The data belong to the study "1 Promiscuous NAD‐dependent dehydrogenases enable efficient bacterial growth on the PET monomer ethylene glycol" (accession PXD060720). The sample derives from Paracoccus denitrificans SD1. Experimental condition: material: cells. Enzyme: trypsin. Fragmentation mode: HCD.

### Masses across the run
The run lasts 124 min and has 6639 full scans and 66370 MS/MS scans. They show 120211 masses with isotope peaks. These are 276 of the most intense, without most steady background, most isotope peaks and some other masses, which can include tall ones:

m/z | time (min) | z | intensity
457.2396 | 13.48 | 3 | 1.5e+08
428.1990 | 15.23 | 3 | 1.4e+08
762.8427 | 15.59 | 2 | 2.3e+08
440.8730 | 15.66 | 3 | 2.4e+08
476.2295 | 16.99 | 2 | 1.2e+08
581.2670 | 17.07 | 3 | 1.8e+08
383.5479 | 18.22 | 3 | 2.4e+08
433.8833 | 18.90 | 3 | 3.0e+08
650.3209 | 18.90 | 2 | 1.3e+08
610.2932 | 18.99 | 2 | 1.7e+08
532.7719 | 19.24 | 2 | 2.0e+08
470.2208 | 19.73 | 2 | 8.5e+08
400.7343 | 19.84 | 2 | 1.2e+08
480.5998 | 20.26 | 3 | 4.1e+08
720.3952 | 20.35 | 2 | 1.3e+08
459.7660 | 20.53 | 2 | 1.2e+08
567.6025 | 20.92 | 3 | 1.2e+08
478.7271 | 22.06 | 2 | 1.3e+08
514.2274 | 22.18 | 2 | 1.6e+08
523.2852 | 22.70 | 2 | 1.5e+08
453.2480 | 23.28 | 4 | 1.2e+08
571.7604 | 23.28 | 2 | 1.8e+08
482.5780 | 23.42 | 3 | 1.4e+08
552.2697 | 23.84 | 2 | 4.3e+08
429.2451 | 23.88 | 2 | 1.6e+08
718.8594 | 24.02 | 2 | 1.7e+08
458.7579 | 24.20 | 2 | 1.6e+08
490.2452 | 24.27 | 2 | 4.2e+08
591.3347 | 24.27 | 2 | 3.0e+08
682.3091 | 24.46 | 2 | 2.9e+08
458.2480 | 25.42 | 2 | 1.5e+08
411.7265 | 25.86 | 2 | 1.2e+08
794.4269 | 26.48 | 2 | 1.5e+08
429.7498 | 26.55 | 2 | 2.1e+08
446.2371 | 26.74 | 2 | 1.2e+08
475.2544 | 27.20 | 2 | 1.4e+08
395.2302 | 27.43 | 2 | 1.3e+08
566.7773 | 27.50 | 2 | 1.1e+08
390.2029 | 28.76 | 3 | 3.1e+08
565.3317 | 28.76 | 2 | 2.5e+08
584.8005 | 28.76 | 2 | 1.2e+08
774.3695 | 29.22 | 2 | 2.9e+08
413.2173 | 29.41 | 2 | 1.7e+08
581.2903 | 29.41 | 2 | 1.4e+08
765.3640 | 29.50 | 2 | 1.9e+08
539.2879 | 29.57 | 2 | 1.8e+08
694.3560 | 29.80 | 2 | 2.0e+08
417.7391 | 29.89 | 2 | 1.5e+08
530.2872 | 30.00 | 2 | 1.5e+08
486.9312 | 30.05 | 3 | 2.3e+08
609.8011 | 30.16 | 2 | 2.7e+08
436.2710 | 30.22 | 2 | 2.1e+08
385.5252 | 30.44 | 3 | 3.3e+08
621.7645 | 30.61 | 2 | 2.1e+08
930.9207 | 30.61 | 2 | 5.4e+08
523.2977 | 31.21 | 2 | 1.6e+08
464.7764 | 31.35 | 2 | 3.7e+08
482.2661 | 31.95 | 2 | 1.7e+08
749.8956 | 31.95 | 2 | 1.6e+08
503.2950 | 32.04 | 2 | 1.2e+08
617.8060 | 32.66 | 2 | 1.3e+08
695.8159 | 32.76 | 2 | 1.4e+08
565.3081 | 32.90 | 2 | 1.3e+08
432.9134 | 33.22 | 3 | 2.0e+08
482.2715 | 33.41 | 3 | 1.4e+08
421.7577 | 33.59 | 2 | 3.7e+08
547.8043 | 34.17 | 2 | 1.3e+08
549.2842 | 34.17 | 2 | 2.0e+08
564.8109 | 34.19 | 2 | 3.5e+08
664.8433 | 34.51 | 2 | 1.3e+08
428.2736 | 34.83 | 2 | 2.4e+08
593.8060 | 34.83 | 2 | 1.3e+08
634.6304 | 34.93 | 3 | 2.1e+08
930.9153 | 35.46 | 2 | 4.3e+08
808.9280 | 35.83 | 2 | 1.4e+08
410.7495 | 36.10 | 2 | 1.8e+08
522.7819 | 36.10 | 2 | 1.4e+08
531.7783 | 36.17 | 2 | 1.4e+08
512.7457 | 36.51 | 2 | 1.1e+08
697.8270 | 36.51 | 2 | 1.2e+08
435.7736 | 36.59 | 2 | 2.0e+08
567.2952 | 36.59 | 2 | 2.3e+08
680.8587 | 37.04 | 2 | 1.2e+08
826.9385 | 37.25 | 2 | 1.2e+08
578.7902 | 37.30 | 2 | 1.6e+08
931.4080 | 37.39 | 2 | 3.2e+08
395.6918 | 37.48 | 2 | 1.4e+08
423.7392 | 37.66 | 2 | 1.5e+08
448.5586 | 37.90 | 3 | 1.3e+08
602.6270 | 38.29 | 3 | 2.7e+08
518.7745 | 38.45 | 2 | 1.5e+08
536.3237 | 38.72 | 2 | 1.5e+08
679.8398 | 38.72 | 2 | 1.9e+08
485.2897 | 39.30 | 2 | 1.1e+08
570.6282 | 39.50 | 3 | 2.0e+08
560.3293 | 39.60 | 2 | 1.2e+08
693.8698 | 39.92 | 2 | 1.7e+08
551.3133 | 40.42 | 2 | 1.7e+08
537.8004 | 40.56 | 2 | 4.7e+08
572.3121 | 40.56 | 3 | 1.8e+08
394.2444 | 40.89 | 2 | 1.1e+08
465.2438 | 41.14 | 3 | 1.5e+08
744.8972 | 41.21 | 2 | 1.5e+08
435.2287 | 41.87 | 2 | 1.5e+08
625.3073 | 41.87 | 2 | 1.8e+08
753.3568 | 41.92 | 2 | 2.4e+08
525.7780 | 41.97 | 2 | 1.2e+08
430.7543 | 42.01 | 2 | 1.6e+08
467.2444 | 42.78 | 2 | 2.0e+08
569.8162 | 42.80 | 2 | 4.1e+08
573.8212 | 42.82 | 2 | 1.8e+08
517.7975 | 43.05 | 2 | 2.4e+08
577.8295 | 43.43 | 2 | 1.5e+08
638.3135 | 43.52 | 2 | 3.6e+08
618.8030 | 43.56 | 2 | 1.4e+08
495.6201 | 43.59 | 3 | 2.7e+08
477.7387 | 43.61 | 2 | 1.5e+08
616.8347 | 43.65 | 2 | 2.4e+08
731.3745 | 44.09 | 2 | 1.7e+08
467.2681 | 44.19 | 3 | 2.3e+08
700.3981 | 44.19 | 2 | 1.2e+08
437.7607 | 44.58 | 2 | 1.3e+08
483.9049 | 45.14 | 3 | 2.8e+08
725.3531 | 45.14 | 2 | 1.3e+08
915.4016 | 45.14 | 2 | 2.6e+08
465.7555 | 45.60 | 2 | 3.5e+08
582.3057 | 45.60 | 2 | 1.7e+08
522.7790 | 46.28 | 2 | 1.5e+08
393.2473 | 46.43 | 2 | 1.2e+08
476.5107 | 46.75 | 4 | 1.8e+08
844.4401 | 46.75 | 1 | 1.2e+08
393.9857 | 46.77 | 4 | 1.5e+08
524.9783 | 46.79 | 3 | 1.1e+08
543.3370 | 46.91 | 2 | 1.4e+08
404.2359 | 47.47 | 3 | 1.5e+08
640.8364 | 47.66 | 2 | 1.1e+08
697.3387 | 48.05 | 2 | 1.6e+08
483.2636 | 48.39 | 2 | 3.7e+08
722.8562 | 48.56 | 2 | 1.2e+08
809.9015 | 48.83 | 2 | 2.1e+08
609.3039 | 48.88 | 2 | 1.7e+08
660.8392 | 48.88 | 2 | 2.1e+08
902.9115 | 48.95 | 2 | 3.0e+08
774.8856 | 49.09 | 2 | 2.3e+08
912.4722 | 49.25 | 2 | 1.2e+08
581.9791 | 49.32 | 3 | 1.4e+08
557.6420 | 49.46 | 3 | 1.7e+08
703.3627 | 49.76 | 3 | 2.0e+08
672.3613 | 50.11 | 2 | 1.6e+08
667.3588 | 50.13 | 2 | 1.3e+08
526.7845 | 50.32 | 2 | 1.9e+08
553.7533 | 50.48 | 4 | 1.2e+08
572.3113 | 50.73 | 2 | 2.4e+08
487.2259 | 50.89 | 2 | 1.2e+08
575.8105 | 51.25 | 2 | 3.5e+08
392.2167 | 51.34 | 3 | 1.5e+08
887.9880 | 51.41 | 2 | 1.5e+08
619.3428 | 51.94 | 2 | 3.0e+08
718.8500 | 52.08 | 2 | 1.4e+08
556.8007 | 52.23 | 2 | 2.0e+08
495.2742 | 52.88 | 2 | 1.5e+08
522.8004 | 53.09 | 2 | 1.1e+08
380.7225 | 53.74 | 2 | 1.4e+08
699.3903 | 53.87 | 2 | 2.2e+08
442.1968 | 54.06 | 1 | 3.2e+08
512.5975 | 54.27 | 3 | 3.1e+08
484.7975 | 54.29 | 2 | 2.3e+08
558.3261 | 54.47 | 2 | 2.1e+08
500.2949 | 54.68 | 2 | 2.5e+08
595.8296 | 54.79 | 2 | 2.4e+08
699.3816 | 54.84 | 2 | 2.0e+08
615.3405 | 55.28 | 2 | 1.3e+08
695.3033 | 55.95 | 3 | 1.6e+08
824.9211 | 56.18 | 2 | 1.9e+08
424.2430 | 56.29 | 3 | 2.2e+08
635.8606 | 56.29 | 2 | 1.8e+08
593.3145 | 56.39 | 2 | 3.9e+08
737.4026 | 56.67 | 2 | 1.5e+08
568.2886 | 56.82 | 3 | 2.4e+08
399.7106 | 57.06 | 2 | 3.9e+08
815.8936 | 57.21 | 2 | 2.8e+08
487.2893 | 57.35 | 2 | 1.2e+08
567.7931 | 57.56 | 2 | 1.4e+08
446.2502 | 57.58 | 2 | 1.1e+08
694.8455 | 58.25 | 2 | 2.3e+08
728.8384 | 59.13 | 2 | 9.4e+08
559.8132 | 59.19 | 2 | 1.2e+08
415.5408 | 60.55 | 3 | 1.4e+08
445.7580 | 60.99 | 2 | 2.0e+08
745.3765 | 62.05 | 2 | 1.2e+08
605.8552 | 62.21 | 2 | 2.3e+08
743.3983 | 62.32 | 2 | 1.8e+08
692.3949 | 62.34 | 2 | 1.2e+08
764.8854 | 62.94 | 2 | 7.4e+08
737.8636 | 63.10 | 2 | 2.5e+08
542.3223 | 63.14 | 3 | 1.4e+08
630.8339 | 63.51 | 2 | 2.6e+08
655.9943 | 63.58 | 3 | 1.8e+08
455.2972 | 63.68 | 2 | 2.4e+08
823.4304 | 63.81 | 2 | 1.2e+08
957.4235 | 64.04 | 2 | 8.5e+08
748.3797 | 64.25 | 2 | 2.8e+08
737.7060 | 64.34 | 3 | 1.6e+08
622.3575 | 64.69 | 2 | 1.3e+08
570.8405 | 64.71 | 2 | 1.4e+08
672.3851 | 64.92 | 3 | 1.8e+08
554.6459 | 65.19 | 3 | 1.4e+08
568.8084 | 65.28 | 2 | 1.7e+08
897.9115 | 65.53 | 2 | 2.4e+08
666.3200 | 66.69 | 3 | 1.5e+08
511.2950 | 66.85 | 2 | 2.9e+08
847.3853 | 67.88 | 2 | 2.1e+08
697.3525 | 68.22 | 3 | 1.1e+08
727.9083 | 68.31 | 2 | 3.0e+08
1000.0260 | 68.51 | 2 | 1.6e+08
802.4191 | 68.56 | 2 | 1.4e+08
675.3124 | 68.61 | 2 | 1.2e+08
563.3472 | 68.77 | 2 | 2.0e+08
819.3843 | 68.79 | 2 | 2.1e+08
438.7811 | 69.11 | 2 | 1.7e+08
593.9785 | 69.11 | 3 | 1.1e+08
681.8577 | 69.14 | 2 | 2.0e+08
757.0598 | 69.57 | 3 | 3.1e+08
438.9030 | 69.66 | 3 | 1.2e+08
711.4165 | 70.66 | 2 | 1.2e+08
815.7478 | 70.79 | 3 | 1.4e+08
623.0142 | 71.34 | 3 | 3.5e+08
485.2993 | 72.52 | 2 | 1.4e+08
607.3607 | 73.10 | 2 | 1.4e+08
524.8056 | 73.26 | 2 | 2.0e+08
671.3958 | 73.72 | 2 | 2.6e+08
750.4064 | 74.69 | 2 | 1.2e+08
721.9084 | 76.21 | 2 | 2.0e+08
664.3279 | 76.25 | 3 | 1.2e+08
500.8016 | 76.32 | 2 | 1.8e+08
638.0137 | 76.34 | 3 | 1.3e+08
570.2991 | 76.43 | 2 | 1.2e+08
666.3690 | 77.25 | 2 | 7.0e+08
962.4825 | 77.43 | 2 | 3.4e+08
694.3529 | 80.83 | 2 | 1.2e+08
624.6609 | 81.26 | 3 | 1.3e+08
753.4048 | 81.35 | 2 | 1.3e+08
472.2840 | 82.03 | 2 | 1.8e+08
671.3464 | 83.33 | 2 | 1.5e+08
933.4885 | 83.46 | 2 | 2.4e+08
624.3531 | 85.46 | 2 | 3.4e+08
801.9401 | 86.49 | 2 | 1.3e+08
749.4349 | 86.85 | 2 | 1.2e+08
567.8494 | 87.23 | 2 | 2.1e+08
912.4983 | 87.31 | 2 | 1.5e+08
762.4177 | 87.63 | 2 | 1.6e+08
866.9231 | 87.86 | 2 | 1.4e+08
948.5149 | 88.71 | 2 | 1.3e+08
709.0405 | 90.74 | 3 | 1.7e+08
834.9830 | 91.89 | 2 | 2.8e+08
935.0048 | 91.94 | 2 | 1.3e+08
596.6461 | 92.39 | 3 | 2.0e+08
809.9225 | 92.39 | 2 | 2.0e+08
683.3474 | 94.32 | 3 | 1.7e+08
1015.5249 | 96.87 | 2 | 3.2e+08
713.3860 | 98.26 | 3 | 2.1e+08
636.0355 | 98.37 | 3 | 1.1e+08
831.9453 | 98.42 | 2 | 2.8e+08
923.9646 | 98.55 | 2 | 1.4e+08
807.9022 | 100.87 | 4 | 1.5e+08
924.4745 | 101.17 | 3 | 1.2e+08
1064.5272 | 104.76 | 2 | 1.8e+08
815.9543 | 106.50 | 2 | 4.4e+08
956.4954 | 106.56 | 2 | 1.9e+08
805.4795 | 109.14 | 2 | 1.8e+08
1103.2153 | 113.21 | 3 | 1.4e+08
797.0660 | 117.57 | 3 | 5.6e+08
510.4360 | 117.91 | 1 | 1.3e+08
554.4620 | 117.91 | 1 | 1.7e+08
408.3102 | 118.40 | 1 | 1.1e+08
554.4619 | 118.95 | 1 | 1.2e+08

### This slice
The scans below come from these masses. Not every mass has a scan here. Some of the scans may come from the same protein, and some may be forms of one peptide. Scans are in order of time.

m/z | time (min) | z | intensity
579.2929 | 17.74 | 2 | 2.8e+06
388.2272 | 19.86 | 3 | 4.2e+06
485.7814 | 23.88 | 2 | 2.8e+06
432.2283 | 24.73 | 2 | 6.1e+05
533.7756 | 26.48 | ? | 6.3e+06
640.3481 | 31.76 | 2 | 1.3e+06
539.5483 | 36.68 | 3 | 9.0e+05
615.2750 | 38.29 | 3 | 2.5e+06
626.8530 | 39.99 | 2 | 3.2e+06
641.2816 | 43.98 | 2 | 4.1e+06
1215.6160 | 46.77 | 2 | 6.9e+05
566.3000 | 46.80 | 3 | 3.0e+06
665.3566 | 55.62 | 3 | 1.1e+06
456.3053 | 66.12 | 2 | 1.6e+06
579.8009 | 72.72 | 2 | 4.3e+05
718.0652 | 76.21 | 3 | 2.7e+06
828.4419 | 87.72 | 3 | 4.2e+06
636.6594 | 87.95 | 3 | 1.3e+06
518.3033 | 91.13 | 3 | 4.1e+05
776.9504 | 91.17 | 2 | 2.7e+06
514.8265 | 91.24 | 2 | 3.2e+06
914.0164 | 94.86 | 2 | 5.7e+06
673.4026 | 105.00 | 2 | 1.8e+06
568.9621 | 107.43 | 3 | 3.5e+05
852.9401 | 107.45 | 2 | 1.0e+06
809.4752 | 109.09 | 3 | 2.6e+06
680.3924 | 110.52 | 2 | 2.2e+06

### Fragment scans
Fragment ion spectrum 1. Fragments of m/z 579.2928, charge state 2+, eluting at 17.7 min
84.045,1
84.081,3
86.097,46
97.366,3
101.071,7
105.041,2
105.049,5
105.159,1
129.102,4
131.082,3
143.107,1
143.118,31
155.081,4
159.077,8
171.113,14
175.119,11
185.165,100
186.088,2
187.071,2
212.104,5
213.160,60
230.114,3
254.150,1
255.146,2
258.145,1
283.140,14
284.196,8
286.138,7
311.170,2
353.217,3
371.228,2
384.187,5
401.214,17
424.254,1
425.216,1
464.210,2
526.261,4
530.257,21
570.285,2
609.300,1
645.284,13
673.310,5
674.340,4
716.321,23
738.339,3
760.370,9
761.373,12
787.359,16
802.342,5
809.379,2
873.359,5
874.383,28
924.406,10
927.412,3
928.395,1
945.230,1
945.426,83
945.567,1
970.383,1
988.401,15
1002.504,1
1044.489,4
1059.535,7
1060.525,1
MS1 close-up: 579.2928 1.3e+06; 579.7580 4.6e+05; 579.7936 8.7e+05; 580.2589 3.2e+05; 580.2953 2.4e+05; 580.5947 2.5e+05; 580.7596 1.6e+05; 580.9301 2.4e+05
Marked peaks:
y1	175.119
y3	401.214
y4	530.257
y5	645.284
y6	716.321
y7	787.359
y8	874.383
y9	945.426
y10	1044.489
b2	213.160
b3	284.196
b4	371.228
y3-NH3	384.187
y9-H2O	927.412
y9-NH3	928.395
y9-H2O++	464.210
b4-H2O	353.217
b5-H2O	424.254
a2	185.165
precursor-H2O++	570.285
internal AS-CO	131.082
internal AS	159.077
internal AD	187.071
internal ASA-H2O	212.104
internal ASA	230.114
internal VAS	258.145
imm E-H2O	84.045
imm L/I	86.097
Match: LVASAADEPER, 99%
Protein: AFG1-family ATPase (Pden_1989, A1B3I7)
Likely co-fragmented peptide: AVDAEM(+15.99)TYSR, 2+, precursor 579.76. Ions: b2 171.113, b3 286.138, y3 425.216, y4 526.261, y6 802.342, y8 988.401

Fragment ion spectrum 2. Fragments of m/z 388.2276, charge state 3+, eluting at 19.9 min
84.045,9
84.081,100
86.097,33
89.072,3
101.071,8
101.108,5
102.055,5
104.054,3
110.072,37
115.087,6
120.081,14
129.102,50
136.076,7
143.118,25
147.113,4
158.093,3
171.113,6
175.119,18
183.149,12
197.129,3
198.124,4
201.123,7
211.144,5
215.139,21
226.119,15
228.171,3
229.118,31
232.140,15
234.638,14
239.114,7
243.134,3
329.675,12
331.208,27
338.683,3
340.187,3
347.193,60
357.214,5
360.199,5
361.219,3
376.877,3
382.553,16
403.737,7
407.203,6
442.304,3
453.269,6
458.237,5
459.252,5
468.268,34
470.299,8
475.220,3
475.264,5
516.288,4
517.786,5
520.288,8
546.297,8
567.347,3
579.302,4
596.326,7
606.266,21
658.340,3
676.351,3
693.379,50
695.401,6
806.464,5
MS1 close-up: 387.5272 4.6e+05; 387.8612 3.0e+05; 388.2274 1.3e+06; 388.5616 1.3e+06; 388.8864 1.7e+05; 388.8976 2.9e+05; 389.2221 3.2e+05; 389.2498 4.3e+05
Marked peaks:
y1	175.119
y2	232.140
y3	331.208
y4	468.268
y4++	234.638
y5	596.326
y6	693.379
y6++	347.193
y7	806.464
y7++	403.737
y9++	517.786
b2	228.171
b3	357.214
b4	470.299
b5	567.347
y1-NH3	158.093
y5-NH3	579.302
y6-NH3	676.351
y6-NH3++	338.683
y8-H2O++	459.252
b2-NH3	211.144
b3-NH3	340.187
b4-NH3	453.269
a1	101.108
a4	442.304
precursor-NH3+++	382.553
internal PQ-CO	198.124
internal VE-CO	201.123
internal EI-CO	215.139
internal PQ	226.119
internal VE	229.118
internal EI	243.134
imm E-H2O	84.045
imm K-NH3	84.081
imm L/I	86.097
imm Q	101.071
imm E	102.055
imm H	110.072
Match: KVEIPQHVGR, 99%
Protein: AFG1-family ATPase (Pden_1989, A1B3I7)

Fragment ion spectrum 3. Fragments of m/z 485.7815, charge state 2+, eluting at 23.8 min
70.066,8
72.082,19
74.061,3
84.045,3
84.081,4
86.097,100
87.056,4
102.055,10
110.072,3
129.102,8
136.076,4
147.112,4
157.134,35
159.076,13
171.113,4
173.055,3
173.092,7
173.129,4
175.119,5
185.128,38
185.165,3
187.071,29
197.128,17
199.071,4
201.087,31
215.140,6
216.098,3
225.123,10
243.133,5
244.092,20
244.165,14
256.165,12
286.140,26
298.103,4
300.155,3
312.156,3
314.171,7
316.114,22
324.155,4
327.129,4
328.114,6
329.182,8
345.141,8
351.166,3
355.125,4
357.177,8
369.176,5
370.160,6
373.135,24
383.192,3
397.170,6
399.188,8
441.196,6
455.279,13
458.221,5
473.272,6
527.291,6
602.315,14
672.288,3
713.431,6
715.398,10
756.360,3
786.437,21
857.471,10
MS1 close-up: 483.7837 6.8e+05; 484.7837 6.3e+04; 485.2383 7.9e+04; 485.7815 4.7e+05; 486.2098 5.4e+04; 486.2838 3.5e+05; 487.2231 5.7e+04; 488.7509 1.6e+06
Marked peaks:
y1	147.112
y2	244.165
y4	473.272
y5	602.315
y6	715.398
y7	786.437
y8	857.471
b2	185.128
b3	256.165
y1-H2O	129.102
a2	157.134
internal ALE	314.171
imm P	70.066
imm T	74.061
imm E-H2O	84.045
imm K-NH3	84.081
imm L/I	86.097
imm E	102.055
Match: LAALETQPK, 99%
Protein: Transcriptional regulator, IclR family (Pden_4818, A1BBI5)

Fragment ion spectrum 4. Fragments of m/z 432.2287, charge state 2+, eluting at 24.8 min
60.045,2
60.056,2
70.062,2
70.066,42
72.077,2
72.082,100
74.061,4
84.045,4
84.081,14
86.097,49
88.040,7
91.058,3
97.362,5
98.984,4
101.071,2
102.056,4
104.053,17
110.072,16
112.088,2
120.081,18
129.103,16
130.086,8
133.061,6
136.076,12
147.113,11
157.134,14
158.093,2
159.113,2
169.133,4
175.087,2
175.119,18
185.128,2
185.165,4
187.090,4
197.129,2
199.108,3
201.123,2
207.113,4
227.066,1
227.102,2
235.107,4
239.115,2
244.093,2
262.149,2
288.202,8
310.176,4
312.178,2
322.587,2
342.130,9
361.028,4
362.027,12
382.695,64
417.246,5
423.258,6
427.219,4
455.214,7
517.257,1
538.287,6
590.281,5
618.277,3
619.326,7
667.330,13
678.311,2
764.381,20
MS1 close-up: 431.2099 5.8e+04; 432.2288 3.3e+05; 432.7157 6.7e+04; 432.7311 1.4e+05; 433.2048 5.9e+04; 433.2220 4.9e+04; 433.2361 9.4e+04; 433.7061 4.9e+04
Marked peaks:
y1	147.113
y2	310.176
y3	423.258
y4	538.287
y5	667.330
y6	764.381
y6++	382.695
b2	197.129
y1-H2O	129.103
y1-NH3	130.086
a2	169.133
internal PE-CO	199.108
internal PE	227.102
internal PED	342.130
internal PEDL	455.214
internal PEDLY	618.277
imm P	70.066
imm V	72.082
imm E-H2O	84.045
imm K-NH3	84.081
imm L/I	86.097
imm D	88.040
imm E	102.056
imm Y	136.076
Match: VPEDLYK, 99%
Protein: AFG1-family ATPase (Pden_1989, A1B3I7)

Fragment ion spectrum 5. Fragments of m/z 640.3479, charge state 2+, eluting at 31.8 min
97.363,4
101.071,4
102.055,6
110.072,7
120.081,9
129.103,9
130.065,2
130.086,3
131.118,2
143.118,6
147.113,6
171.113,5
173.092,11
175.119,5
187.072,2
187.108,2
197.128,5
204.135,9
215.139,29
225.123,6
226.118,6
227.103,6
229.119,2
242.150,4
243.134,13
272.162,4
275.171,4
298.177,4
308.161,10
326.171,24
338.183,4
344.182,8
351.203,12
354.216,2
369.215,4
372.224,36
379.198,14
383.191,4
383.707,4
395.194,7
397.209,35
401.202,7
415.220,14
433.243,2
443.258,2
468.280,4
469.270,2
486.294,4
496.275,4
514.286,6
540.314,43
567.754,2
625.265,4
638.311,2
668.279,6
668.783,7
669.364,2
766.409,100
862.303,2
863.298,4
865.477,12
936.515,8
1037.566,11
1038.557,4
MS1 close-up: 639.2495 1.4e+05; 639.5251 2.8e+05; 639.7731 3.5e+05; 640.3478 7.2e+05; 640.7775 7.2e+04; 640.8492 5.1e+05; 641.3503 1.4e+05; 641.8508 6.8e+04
Marked peaks:
y1	147.113
y2	275.171
y3	372.224
y4	443.258
y5	540.314
y7	766.409
y7++	383.707
y8	865.477
y8++	433.243
y9	936.515
y10	1037.566
b2	243.134
b3	344.182
b4	415.220
b5	514.286
y1-H2O	129.103
y1-NH3	130.086
y3-H2O	354.216
b2-H2O	225.123
b3-H2O	326.171
b4-H2O	397.209
b5-H2O	496.275
a1	102.055
a2	215.139
a5	486.294
internal AV-CO	143.118
internal AV	171.113
internal TA	173.092
internal VP	197.128
internal PQ	226.118
internal PE	227.103
internal TAV	272.162
internal TAVP	369.215
internal PEPA	395.194
imm Q	101.071
Match: ELTAVPEPAPQK, 99%
Protein: AFG1-family ATPase (Pden_1989, A1B3I7)

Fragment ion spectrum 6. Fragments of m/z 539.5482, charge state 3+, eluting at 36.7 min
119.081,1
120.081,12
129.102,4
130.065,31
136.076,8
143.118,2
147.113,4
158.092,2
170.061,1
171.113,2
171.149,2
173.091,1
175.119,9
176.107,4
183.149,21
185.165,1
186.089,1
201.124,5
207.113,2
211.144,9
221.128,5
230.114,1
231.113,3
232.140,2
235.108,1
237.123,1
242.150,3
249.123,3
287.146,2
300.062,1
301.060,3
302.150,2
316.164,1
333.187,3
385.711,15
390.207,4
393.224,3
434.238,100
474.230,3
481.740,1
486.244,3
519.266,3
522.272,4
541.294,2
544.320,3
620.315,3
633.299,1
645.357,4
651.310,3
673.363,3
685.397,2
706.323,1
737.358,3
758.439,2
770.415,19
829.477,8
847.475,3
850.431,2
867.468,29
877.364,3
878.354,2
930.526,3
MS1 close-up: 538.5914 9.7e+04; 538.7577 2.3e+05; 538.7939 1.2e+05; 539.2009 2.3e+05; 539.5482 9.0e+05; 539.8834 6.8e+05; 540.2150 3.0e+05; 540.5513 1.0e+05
Marked peaks: nothing assigned
Match: not identified

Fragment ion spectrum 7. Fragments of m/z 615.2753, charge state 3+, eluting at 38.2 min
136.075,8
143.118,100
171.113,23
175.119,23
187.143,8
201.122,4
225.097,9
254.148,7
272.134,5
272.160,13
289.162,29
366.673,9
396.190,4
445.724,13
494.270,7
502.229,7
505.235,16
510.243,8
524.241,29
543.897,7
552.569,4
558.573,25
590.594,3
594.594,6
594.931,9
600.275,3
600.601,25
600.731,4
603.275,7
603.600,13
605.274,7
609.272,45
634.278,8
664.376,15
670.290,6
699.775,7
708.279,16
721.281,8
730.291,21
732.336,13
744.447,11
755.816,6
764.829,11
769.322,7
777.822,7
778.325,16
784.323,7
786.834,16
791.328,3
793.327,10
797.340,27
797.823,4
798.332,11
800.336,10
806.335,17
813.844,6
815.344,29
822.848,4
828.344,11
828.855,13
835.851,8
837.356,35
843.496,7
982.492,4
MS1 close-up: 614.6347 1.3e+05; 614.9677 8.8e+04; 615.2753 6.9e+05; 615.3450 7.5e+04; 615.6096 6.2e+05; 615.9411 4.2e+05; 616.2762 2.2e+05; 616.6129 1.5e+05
Marked peaks: nothing assigned
Match: none found

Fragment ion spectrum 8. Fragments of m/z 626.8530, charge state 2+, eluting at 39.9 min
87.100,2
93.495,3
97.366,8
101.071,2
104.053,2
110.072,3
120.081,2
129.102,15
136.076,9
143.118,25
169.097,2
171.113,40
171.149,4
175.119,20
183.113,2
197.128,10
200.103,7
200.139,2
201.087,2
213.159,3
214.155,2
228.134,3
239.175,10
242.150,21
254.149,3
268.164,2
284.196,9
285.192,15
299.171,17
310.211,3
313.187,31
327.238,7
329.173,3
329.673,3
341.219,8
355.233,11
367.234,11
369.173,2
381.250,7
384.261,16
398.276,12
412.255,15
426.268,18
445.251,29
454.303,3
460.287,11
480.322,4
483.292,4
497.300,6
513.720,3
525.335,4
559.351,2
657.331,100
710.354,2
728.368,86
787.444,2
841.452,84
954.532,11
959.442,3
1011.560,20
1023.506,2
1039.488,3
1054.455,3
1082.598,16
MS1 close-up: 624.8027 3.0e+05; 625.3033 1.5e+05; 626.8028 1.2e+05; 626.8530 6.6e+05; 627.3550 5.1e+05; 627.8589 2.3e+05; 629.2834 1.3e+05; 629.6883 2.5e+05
Marked peaks:
y1	175.119
y4	445.251
y6	657.331
y6++	329.173
y7	728.368
y8	841.452
y9	954.532
y10	1011.560
y11	1082.598
b2	171.113
b3	242.150
b4	299.171
b5	412.255
b6	525.335
y7-H2O	710.354
a2	143.118
a3	214.155
a5	384.261
internal AP	169.097
internal AQ	200.103
internal GLL	284.196
internal AAGL	313.187
internal AGLL	355.233
imm Q	101.071
Match: VAAGLLAPDAAQR, 99%
Protein: AFG1-family ATPase (Pden_1989, A1B3I7)

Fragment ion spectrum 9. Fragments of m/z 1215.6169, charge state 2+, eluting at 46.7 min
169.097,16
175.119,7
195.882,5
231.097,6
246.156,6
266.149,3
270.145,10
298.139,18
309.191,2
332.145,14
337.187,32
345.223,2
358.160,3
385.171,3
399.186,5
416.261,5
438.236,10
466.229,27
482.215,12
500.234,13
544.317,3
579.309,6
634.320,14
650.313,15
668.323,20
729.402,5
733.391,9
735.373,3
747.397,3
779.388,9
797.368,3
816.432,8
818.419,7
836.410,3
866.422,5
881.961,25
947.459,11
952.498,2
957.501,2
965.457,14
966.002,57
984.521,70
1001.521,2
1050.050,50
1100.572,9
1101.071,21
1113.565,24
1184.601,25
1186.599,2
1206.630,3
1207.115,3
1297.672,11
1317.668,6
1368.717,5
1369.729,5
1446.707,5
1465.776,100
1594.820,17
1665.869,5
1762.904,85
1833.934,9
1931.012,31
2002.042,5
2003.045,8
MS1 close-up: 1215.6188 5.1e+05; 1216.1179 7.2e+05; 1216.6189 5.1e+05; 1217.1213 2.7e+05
Marked peaks:
y1	175.119
y2	246.156
y3	345.223
y4	416.261
y5	544.317
y8	729.402
y9	816.432
y11	984.521
y12	1113.565
y13	1184.601
y15	1368.717
y16	1465.776
y16++	733.391
y17	1594.820
y18	1665.869
y19	1762.904
y19++	881.961
y20	1833.934
y21	1931.012
y21++	966.002
y22	2002.042
y22++	1001.521
y23++	1050.050
y24++	1100.572
b2	231.097
b3	332.145
b5	500.234
b7	668.323
b9	836.410
b10	965.457
b14	1317.668
b15	1446.707
b7-H2O	650.313
internal PA	169.097
internal PAP	266.149
internal TPA	270.145
internal PAE	298.139
internal PAPA	337.187
internal EPAS	385.171
internal ETPA	399.186
internal PAPAE	466.229
internal PAEPAL	579.309
y24++ isotope	1101.071
y15 isotope	1369.729
y22 isotope	2003.045
Match: TETPAPAPAEPALAEPASGGAQAVAR, 99%
Protein: Transcriptional regulator, IclR family (Pden_4818, A1BBI5)

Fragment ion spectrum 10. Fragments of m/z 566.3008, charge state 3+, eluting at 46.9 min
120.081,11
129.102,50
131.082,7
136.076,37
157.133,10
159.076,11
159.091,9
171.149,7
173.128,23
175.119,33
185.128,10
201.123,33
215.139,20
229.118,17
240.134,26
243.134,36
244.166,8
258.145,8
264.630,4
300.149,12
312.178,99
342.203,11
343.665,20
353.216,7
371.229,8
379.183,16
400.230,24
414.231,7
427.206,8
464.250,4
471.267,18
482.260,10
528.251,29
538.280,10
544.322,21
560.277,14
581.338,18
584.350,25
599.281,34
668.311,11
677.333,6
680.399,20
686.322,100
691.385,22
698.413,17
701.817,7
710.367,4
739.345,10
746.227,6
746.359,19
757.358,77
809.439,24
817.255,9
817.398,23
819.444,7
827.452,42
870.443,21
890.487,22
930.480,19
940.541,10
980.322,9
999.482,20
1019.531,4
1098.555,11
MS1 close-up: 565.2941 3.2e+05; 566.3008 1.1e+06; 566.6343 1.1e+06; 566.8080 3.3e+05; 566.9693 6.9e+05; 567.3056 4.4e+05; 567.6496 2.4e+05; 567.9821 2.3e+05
Marked peaks:
y1	175.119
y2	312.178
y3	427.206
y4	528.251
y4++	264.630
y5++	300.149
y6	686.322
y6++	343.665
y7	757.358
y7++	379.183
y8	870.443
y9	999.482
y10	1098.555
b2	258.145
b3	371.229
b6	698.413
b7	827.452
b7++	414.231
b8	940.541
y6-H2O	668.311
y7-H2O	739.345
b2-H2O	240.134
b3-H2O	353.216
b4-H2O	482.260
b6-H2O	680.399
b7-H2O	809.439
internal AS-CO	131.082
internal LA-CO	157.133
internal AS	159.076
internal LA	185.128
internal EV-CO	201.123
internal EV	229.118
internal LEV	342.203
Match: EKLEVVELASATDHR, 99%
Protein: AFG1-family ATPase (Pden_1989, A1B3I7)
Likely co-fragmented peptide: IEAQFGALAGR, 2+, precursor 566.81. Ions: b2 243.134, y6 544.322, y7 691.385, y8 819.444, y9 890.487, y10 1019.531

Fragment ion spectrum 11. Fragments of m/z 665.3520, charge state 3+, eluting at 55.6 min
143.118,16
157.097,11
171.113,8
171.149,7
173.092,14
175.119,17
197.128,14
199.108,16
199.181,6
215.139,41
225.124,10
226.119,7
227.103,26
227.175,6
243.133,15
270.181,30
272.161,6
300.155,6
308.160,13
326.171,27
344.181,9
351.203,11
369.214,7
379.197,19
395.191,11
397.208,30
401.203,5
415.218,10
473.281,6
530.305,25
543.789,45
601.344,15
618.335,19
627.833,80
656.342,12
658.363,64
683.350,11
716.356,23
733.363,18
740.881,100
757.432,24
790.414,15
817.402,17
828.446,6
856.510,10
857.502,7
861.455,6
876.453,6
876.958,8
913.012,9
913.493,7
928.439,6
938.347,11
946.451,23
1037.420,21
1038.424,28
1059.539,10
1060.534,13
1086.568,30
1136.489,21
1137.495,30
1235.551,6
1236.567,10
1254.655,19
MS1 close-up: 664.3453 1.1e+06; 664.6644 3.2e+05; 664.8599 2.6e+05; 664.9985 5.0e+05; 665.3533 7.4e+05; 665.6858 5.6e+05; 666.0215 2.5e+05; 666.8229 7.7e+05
Against scan 5, this peptide measures about 714.35 Da heavier. Shared peaks include scan 5's b2, b3 and b4. Moved by the same mass, divided by the ion's charge: that scan's y1 to 861.455 (y7 here), y3 to 1086.568 (y9 here), y5 to 1254.655 (y11 here), y7++ to 740.881 (y13++ here), y8++ to 790.414 (y14++ here).
Marked peaks:
y1	175.119
y5	618.335
y6	733.363
y7	861.455
y9	1086.568
y9++	543.789
y11	1254.655
y11++	627.833
y13++	740.881
y14++	790.414
y16++	876.453
b2	243.133
b3	344.181
b4	415.218
y12-H2O++	683.350
b2-H2O	225.124
b3-H2O	326.171
b4-H2O	397.208
a2	215.139
internal AV-CO	143.118
internal AV	171.113
internal TA	173.092
internal VP	197.128
internal PE-CO	199.108
internal PQ	226.119
internal PE	227.103
internal TAV	272.161
internal TAVP	369.214
internal PEPA	395.191
y16++ isotope	876.958
Match: ELTAVPEPAPQKN(+0.98)GWLSR, 99%
Protein: AFG1-family ATPase (Pden_1989, A1B3I7)

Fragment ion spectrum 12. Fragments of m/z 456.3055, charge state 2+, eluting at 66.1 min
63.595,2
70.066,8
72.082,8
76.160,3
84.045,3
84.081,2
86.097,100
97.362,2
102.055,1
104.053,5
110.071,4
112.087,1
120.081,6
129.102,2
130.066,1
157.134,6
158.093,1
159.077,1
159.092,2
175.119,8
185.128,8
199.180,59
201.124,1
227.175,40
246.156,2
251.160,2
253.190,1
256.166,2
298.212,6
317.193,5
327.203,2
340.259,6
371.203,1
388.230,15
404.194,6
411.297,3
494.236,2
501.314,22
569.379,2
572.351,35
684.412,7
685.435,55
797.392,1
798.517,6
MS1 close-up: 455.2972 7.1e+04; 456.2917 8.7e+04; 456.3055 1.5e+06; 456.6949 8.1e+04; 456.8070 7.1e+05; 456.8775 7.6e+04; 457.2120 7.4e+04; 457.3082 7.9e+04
Marked peaks:
y1	175.119
y2	246.156
y3	317.193
y4	388.230
y5	501.314
y5++	251.160
y6	572.351
y7	685.435
y8	798.517
b2	227.175
b3	340.259
b4	411.297
y1-NH3	158.093
y4-NH3	371.203
a2	199.180
internal LA-CO	157.134
internal LA	185.128
internal ALA	256.166
internal LLA	298.212
internal ALAA	327.203
imm L/I	86.097
imm R-NH3	112.087
Match: LLLALAAAR, 99%
Protein: Transcriptional regulator, IclR family (Pden_4818, A1BBI5)

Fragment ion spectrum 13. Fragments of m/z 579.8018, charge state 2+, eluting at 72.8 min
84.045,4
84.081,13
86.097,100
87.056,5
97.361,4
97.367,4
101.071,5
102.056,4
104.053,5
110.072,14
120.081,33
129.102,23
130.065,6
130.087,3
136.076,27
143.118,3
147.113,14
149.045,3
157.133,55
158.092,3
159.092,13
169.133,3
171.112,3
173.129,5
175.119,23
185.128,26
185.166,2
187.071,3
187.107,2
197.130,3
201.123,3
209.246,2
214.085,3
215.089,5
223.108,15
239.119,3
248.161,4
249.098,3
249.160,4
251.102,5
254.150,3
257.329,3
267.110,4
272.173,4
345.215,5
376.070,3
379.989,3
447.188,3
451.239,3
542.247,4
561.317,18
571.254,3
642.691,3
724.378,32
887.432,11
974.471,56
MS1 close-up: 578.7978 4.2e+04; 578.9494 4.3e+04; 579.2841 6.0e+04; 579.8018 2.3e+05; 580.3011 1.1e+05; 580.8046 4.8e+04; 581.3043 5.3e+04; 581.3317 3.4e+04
Marked peaks:
y1	175.119
y4	561.317
y5	724.378
y6	887.432
y7	974.471
b2	185.128
y1-NH3	158.092
b3-H2O	254.150
a2	157.133
internal LS-CO	173.129
internal LS	201.123
internal SY-CO	223.108
internal SY	251.102
imm L/I	86.097
imm Y	136.076
imm W	159.092
Match: ALSYYSWLR, 99%
Protein: Type II secretory pathway, pullulanase PulA (Pden_2712, A1B5K2)

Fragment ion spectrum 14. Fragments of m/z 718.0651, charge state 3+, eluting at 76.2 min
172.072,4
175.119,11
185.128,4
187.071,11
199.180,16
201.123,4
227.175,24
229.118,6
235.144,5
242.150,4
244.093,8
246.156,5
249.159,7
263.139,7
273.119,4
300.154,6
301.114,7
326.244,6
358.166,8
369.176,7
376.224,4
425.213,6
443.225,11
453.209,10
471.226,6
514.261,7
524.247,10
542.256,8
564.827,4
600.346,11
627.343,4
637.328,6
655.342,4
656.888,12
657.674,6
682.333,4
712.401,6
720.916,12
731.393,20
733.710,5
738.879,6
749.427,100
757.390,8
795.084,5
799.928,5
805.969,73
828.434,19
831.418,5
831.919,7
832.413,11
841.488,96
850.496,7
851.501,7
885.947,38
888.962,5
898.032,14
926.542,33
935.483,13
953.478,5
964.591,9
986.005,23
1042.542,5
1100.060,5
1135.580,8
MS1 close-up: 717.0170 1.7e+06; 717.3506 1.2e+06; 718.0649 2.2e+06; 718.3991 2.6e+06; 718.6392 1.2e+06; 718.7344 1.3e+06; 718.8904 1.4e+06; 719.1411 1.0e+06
Marked peaks:
y1	175.119
y11++	564.827
y12++	600.346
y13++	656.888
y14++	720.916
y15++	749.427
y16++	805.969
y17++	841.488
y18++	898.032
y19++	926.542
b3	172.072
b4	301.114
b7	542.256
b8	655.342
b6-H2O	453.209
b7-H2O	524.247
b8-H2O	637.328
a4	273.119
a7	514.261
a8	627.343
internal LA	185.128
internal GE	187.071
internal TV	201.123
internal QL	242.150
internal GGE	244.093
internal EGL	300.154
Match: GGGEGLALGQLAAASGLTRPTVR, 99%
Protein: Transcriptional regulator, IclR family (Pden_4818, A1BBI5)

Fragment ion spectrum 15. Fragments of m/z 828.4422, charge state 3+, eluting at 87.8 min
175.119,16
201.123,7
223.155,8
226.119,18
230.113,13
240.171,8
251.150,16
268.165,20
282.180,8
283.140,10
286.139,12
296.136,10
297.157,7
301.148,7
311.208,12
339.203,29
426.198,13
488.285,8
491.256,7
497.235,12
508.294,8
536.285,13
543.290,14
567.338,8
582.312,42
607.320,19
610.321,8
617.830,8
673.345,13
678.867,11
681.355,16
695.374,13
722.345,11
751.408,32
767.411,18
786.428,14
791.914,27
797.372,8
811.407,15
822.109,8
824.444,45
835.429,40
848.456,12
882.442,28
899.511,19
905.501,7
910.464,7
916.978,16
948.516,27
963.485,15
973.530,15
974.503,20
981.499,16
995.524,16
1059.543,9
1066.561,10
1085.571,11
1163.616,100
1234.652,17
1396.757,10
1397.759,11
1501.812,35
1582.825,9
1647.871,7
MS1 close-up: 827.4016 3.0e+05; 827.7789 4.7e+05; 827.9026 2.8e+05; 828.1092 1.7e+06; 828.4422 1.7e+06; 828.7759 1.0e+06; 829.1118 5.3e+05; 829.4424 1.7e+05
Marked peaks:
y1	175.119
y5	567.338
y7	811.407
y8	882.442
y9	995.524
y10	1066.561
y11	1163.616
y11++	582.312
y12	1234.652
y12++	617.830
y15	1501.812
y15++	751.408
b2	230.113
b3	301.148
b8	797.372
b9	910.464
b10	981.499
b3-H2O	283.140
b10-H2O	963.485
precursor-H2O+++	822.109
internal APG	226.119
internal PGL	268.165
internal LAP	282.180
internal APQ	297.157
internal LAPG	339.203
internal PQAE	426.198
internal PQAEA	497.235
internal PQAEAL	610.321
Match: QTAPQAEALAPGLAPALAEDLAHAR as its M+1 isotope, 99%
Protein: Transcriptional regulator, IclR family (Pden_4818, A1BBI5)

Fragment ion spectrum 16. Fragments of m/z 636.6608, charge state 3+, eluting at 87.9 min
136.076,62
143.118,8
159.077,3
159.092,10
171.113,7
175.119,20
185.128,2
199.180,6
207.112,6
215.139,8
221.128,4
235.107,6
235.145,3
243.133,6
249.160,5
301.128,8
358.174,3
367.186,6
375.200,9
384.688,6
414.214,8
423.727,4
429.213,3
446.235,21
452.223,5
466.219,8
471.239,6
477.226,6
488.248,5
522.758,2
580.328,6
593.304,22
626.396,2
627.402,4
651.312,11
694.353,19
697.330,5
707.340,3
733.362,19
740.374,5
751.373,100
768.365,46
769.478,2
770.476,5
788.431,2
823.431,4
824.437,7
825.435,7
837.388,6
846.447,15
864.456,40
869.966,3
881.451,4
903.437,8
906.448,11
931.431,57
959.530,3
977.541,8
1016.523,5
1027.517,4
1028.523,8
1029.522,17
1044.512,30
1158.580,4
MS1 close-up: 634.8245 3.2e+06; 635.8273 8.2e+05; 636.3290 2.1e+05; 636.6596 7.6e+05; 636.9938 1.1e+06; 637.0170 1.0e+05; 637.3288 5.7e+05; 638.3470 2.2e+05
Marked peaks:
y1	175.119
y3	375.200
y4	446.235
y5	593.304
y6	694.353
y7	751.373
y8	864.456
y9	977.541
b2	301.128
b3	414.214
b4	471.239
b6	697.330
b7	768.365
b7++	384.688
b8	931.431
b8++	466.219
b9	1044.512
b9++	522.758
y3-NH3	358.174
y4-NH3	429.213
y7-H2O	733.362
y7-H2O++	367.186
y8-H2O	846.447
y8-H2O++	423.727
y9-H2O	959.530
a7	740.374
a8	903.437
a9	1016.523
internal LG-CO	143.118
internal GT	159.077
internal LG	171.113
internal AY-CO	207.112
internal AY	235.107
imm Y	136.076
Match: YHLGPEAYLLGTFAAER, 99%
Protein: Transcriptional regulator, IclR family (Pden_4818, A1BBI5)

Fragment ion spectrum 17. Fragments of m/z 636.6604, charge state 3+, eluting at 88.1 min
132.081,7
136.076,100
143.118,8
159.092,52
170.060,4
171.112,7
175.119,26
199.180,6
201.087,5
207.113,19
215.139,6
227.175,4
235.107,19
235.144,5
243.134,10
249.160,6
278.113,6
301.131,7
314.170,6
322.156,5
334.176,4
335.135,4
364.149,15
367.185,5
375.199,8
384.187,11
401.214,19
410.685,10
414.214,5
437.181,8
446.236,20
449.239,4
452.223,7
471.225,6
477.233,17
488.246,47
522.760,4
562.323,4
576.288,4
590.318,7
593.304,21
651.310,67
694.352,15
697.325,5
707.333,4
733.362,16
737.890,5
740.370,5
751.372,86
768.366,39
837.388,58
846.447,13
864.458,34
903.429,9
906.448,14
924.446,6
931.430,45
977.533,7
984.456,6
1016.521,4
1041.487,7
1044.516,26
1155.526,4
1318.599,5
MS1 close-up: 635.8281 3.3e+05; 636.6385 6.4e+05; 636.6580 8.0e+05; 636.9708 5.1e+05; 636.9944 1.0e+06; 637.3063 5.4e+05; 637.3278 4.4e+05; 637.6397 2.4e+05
The same precursor as scan 16 and at about the same time. Recurring here: scan 16's y1, y3, y4, y5, y6, y7, y8 and y9.
Marked peaks:
y1	175.119
y3	375.199
y4	446.236
y5	593.304
y6	694.352
y7	751.372
y8	864.458
y9	977.533
b2	301.131
b3	414.214
b6	697.325
b7	768.366
b8	931.430
b9	1044.516
b9++	522.760
y7-H2O	733.362
y7-H2O++	367.185
y8-H2O	846.447
a7	740.370
a9	1016.521
internal LG-CO	143.118
internal LG	171.112
internal LL-CO	199.180
internal EA	201.087
internal LL	227.175
imm Y	136.076
Match: YHLGPEAYLLGTFAAER, 99%
Protein: Transcriptional regulator, IclR family (Pden_4818, A1BBI5)
Likely co-fragmented peptide: YAELIYNGFWYSPER, 3+, precursor 636.64. Ions: b2 235.107, b3 364.149, y3 401.214, b4 477.233, y4 488.246, b5 590.318, y5 651.310, y6 837.388, b8 924.446, y7 984.456, y9 1155.526

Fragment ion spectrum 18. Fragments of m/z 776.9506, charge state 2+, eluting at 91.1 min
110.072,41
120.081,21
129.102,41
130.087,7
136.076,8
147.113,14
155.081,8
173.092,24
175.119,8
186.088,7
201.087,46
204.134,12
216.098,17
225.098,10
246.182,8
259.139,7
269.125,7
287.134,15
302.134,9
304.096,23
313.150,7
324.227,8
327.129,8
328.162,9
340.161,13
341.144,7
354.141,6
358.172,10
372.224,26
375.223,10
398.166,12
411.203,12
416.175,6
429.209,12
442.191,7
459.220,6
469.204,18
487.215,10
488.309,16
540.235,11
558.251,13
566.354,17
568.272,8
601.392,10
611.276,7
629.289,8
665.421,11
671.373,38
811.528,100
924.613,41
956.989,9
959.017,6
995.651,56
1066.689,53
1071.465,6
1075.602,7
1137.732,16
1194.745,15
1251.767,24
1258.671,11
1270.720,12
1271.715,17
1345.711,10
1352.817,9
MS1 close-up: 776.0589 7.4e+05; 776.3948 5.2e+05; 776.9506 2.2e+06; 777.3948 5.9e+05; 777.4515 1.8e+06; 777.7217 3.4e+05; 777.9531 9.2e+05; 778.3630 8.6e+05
Marked peaks:
y1	147.113
y2	246.182
y3	375.223
y4	488.309
y5	601.392
y7	811.528
y8	924.613
y9	995.651
y10	1066.689
y11	1137.732
y12	1194.745
y13	1251.767
y14	1352.817
b2	201.087
b3	302.134
b5	416.175
b6	487.215
b7	558.251
b8	629.289
y1-H2O	129.102
y1-NH3	130.087
b4-H2O	341.144
b5-H2O	398.166
b6-H2O	469.204
b8-H2O	611.276
a2	173.092
a6	459.220
internal GGA	186.088
internal TGG	216.098
internal TGGA	287.134
internal LPL	324.227
internal PLLLE	566.354
internal PLLLEV	665.421
Match: AETGGAAALPLLLEVK, 99%
Protein: AFG1-family ATPase (Pden_1989, A1B3I7)

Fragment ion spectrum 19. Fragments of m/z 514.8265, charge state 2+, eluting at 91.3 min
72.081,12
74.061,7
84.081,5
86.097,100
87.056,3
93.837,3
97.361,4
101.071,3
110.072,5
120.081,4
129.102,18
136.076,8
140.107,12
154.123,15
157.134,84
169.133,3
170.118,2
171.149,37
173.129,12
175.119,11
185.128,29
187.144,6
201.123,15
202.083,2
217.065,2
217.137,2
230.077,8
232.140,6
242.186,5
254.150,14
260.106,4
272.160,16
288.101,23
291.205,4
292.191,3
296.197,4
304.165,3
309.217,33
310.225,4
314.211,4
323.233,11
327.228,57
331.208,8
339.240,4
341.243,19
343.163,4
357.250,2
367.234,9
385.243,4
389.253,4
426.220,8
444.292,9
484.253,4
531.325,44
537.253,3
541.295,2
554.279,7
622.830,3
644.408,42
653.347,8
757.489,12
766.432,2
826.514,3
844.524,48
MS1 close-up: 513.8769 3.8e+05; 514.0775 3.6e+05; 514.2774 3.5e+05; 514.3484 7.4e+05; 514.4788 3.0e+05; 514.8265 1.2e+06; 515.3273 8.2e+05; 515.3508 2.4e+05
Marked peaks:
y1	175.119
y2	232.140
y3	331.208
y4	444.292
y5	531.325
y6	644.408
y7	757.489
y8	844.524
b2	185.128
b3	272.160
b4	385.243
y8-H2O	826.514
b3-H2O	254.150
b4-H2O	367.234
a2	157.134
a4	357.250
internal LS-CO	173.129
internal LS	201.123
imm V	72.081
imm L/I	86.097
Match: ALSLLSLVGR, 99%
Protein: Transcriptional regulator, IclR family (Pden_4818, A1BBI5)

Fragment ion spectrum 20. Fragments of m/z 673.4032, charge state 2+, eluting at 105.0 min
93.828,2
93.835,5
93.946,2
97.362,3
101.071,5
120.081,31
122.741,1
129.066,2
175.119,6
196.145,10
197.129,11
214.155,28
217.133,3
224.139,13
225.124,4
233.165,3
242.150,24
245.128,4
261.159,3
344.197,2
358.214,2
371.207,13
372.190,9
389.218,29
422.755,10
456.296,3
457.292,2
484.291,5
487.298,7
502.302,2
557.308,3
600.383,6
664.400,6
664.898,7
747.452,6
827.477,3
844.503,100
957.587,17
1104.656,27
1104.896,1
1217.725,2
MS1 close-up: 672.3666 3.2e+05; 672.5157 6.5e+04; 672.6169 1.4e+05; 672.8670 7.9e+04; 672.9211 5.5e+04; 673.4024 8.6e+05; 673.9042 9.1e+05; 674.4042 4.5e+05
Marked peaks:
y1	175.119
y4	487.298
y5	600.383
y6	747.452
y7	844.503
y7++	422.755
y8	957.587
y9	1104.656
b2	242.150
b3	389.218
b4	502.302
y7-NH3	827.477
b2-H2O	224.139
b2-NH3	225.124
b3-H2O	371.207
b3-NH3	372.190
b4-H2O	484.291
a1	101.071
a2	214.155
precursor-H2O++	664.400
internal PF-CO	217.133
internal LF-CO	233.165
internal PF	245.128
internal LF	261.159
internal FLP	358.214
internal PFIAQ	557.308
imm F	120.081
precursor-H2O++ isotope	664.898
Match: QLFLPFIAQIR, 99%
Protein: AFG1-family ATPase (Pden_1989, A1B3I7)

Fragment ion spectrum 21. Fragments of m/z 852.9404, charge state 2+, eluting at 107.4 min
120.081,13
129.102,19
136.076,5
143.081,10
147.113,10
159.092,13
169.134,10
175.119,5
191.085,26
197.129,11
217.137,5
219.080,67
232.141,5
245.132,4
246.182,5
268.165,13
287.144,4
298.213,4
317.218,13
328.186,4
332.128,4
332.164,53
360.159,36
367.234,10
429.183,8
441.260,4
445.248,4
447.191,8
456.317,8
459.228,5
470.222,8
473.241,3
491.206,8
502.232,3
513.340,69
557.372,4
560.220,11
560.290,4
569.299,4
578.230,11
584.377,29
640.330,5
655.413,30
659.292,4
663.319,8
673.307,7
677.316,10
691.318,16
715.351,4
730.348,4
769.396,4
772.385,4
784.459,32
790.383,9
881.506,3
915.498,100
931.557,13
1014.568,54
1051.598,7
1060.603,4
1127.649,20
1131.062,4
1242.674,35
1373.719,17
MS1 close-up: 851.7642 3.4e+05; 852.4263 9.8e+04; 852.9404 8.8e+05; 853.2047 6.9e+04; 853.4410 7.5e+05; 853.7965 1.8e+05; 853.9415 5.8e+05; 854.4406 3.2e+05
Marked peaks:
y1	147.113
y2	246.182
y3	317.218
y5	513.340
y6	584.377
y7	655.413
y8	784.459
y9	915.498
y10	1014.568
y11	1127.649
y12	1242.674
y13	1373.719
b2	219.080
b3	332.164
b5	578.230
b6	691.318
b7	790.383
y1-H2O	129.102
b5-H2O	560.220
b6-H2O	673.307
a2	191.085
a6	663.319
internal AA	143.081
internal PV-CO	169.134
internal PV	197.129
internal ML-CO	217.137
internal ML	245.132
internal APV	268.165
internal DLV	328.186
internal MEA	332.128
internal LMD	360.159
internal PVAV	367.234
internal MDLV	459.228
internal LMDL	473.241
Match: SMLMDLVMEAAPVAVK, 99%
Protein: AFG1-family ATPase (Pden_1989, A1B3I7)

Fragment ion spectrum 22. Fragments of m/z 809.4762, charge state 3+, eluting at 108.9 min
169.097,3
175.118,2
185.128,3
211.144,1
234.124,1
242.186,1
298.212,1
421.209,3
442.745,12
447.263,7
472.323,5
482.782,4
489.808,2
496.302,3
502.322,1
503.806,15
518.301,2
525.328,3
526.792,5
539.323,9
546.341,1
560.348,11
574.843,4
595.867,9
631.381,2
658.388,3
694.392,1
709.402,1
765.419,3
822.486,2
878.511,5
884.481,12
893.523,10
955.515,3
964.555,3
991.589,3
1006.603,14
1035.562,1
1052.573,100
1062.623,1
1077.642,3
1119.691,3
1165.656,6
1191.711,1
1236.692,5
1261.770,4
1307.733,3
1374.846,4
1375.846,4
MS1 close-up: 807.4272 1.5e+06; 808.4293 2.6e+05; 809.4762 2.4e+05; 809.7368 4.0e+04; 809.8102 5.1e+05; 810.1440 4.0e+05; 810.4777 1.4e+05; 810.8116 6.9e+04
Marked peaks:
y1	175.118
y4	472.323
y6	658.388
y8	884.481
y8++	442.745
y9	955.515
y10	1052.573
y10++	526.792
y11	1165.656
y12	1236.692
y13	1307.733
b9	709.402
b10	822.486
b11	893.523
b11++	447.263
b12	1006.603
b12++	503.806
b13	1119.691
b13++	560.348
b14++	595.867
b15	1261.770
b15++	631.381
b16	1374.846
b4-NH3++	169.097
internal AL	185.128
internal LP	211.144
internal LAI	298.212
b16 isotope	1375.846
Match: KPAGVGAGALAILAALPAPEADALLR, 99%
Protein: Transcriptional regulator, IclR family (Pden_4818, A1BBI5)

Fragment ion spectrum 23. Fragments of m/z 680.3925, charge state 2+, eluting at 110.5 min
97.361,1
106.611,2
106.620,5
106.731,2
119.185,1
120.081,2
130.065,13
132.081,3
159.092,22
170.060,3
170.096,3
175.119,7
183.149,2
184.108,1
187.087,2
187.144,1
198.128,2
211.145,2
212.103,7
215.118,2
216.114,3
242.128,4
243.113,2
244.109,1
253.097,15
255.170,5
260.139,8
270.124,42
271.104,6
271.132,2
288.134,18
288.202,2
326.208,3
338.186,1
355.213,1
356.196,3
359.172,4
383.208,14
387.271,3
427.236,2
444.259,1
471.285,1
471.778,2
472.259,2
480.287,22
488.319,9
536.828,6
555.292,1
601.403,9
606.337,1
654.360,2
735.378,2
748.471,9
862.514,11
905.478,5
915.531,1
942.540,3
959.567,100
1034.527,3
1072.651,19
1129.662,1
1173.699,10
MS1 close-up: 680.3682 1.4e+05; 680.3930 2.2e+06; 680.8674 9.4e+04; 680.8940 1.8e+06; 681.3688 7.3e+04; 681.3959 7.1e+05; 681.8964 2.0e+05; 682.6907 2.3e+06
Marked peaks:
y1	175.119
y2	288.202
y3	387.271
y4	488.319
y5	601.403
y6	748.471
y7	862.514
y8	959.567
y8++	480.287
y9	1072.651
y9++	536.828
y10	1173.699
b2	288.134
y8-NH3	942.540
y8-NH3++	471.778
b2-H2O	270.124
b3-H2O	383.208
a2	260.139
internal LP-CO	183.149
internal PN-CO	184.108
internal LP	211.145
internal PN	212.103
internal PNF	359.172
internal LPNF	472.259
imm F	120.081
imm W	159.092
Match: WTLPNFLTVLR, 99%
Protein: CDP-diacylglycerol--glycerol-3-phosphate 3-phosphatidyltransferase (Pden_2342, A1B4I9)

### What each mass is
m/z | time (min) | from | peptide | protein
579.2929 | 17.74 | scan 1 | LVASAADEPER | AFG1-family ATPase (A1B3I7)
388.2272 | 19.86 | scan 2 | KVEIPQHVGR | AFG1-family ATPase (A1B3I7)
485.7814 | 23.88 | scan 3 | LAALETQPK | Transcriptional regulator, IclR family (A1BBI5)
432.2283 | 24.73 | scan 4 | VPEDLYK | AFG1-family ATPase (A1B3I7)
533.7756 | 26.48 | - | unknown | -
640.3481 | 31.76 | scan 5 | ELTAVPEPAPQK | AFG1-family ATPase (A1B3I7)
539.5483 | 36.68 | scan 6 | unknown | -
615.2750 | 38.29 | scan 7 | unknown | -
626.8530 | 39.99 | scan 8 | VAAGLLAPDAAQR | AFG1-family ATPase (A1B3I7)
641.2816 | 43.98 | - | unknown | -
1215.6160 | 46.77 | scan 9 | TETPAPAPAEPALAEPASGGAQAVAR | Transcriptional regulator, IclR family (A1BBI5)
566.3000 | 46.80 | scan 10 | EKLEVVELASATDHR | AFG1-family ATPase (A1B3I7)
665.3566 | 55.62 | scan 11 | ELTAVPEPAPQKN(+0.98)GWLSR | AFG1-family ATPase (A1B3I7)
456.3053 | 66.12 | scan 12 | LLLALAAAR | Transcriptional regulator, IclR family (A1BBI5)
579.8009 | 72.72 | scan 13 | ALSYYSWLR | Type II secretory pathway, pullulanase PulA (A1B5K2)
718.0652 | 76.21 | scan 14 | GGGEGLALGQLAAASGLTRPTVR | Transcriptional regulator, IclR family (A1BBI5)
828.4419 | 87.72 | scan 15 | QTAPQAEALAPGLAPALAEDLAHAR as its M+1 isotope | Transcriptional regulator, IclR family (A1BBI5)
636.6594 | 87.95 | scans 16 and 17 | YHLGPEAYLLGTFAAER | Transcriptional regulator, IclR family (A1BBI5)
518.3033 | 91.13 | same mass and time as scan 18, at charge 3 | AETGGAAALPLLLEVK | AFG1-family ATPase (A1B3I7)
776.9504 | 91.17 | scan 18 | AETGGAAALPLLLEVK | AFG1-family ATPase (A1B3I7)
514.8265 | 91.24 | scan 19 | ALSLLSLVGR | Transcriptional regulator, IclR family (A1BBI5)
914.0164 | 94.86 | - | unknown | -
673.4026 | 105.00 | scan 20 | QLFLPFIAQIR | AFG1-family ATPase (A1B3I7)
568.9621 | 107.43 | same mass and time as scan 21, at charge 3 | SMLMDLVMEAAPVAVK | AFG1-family ATPase (A1B3I7)
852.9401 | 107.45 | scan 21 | SMLMDLVMEAAPVAVK | AFG1-family ATPase (A1B3I7)
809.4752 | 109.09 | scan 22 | KPAGVGAGALAILAALPAPEADALLR | Transcriptional regulator, IclR family (A1BBI5)
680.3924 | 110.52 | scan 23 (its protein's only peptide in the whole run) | WTLPNFLTVLR | CDP-diacylglycerol--glycerol-3-phosphate 3-phosphatidyltransferase (A1B4I9) (rests on one peptide)

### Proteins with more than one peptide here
- Scans 1, 2, 4, 5, 8, 10, 11, 18, 20 and 21: 10 peptides of AFG1-family ATPase (Pden_1989, A1B3I7). These scans cover residues 12-24, 36-53, 79-94, 173-179, 185-210, 238-253, 256-265 and 327-337 of its 368 residues.
- Scans 3, 9, 12, 14, 15, 16, 17, 19 and 22: 8 peptides of Transcriptional regulator, IclR family (Pden_4818, A1BBI5). These scans cover residues 2-60, 62-70, 81-97, 152-202 and 267-275 of its 279 residues.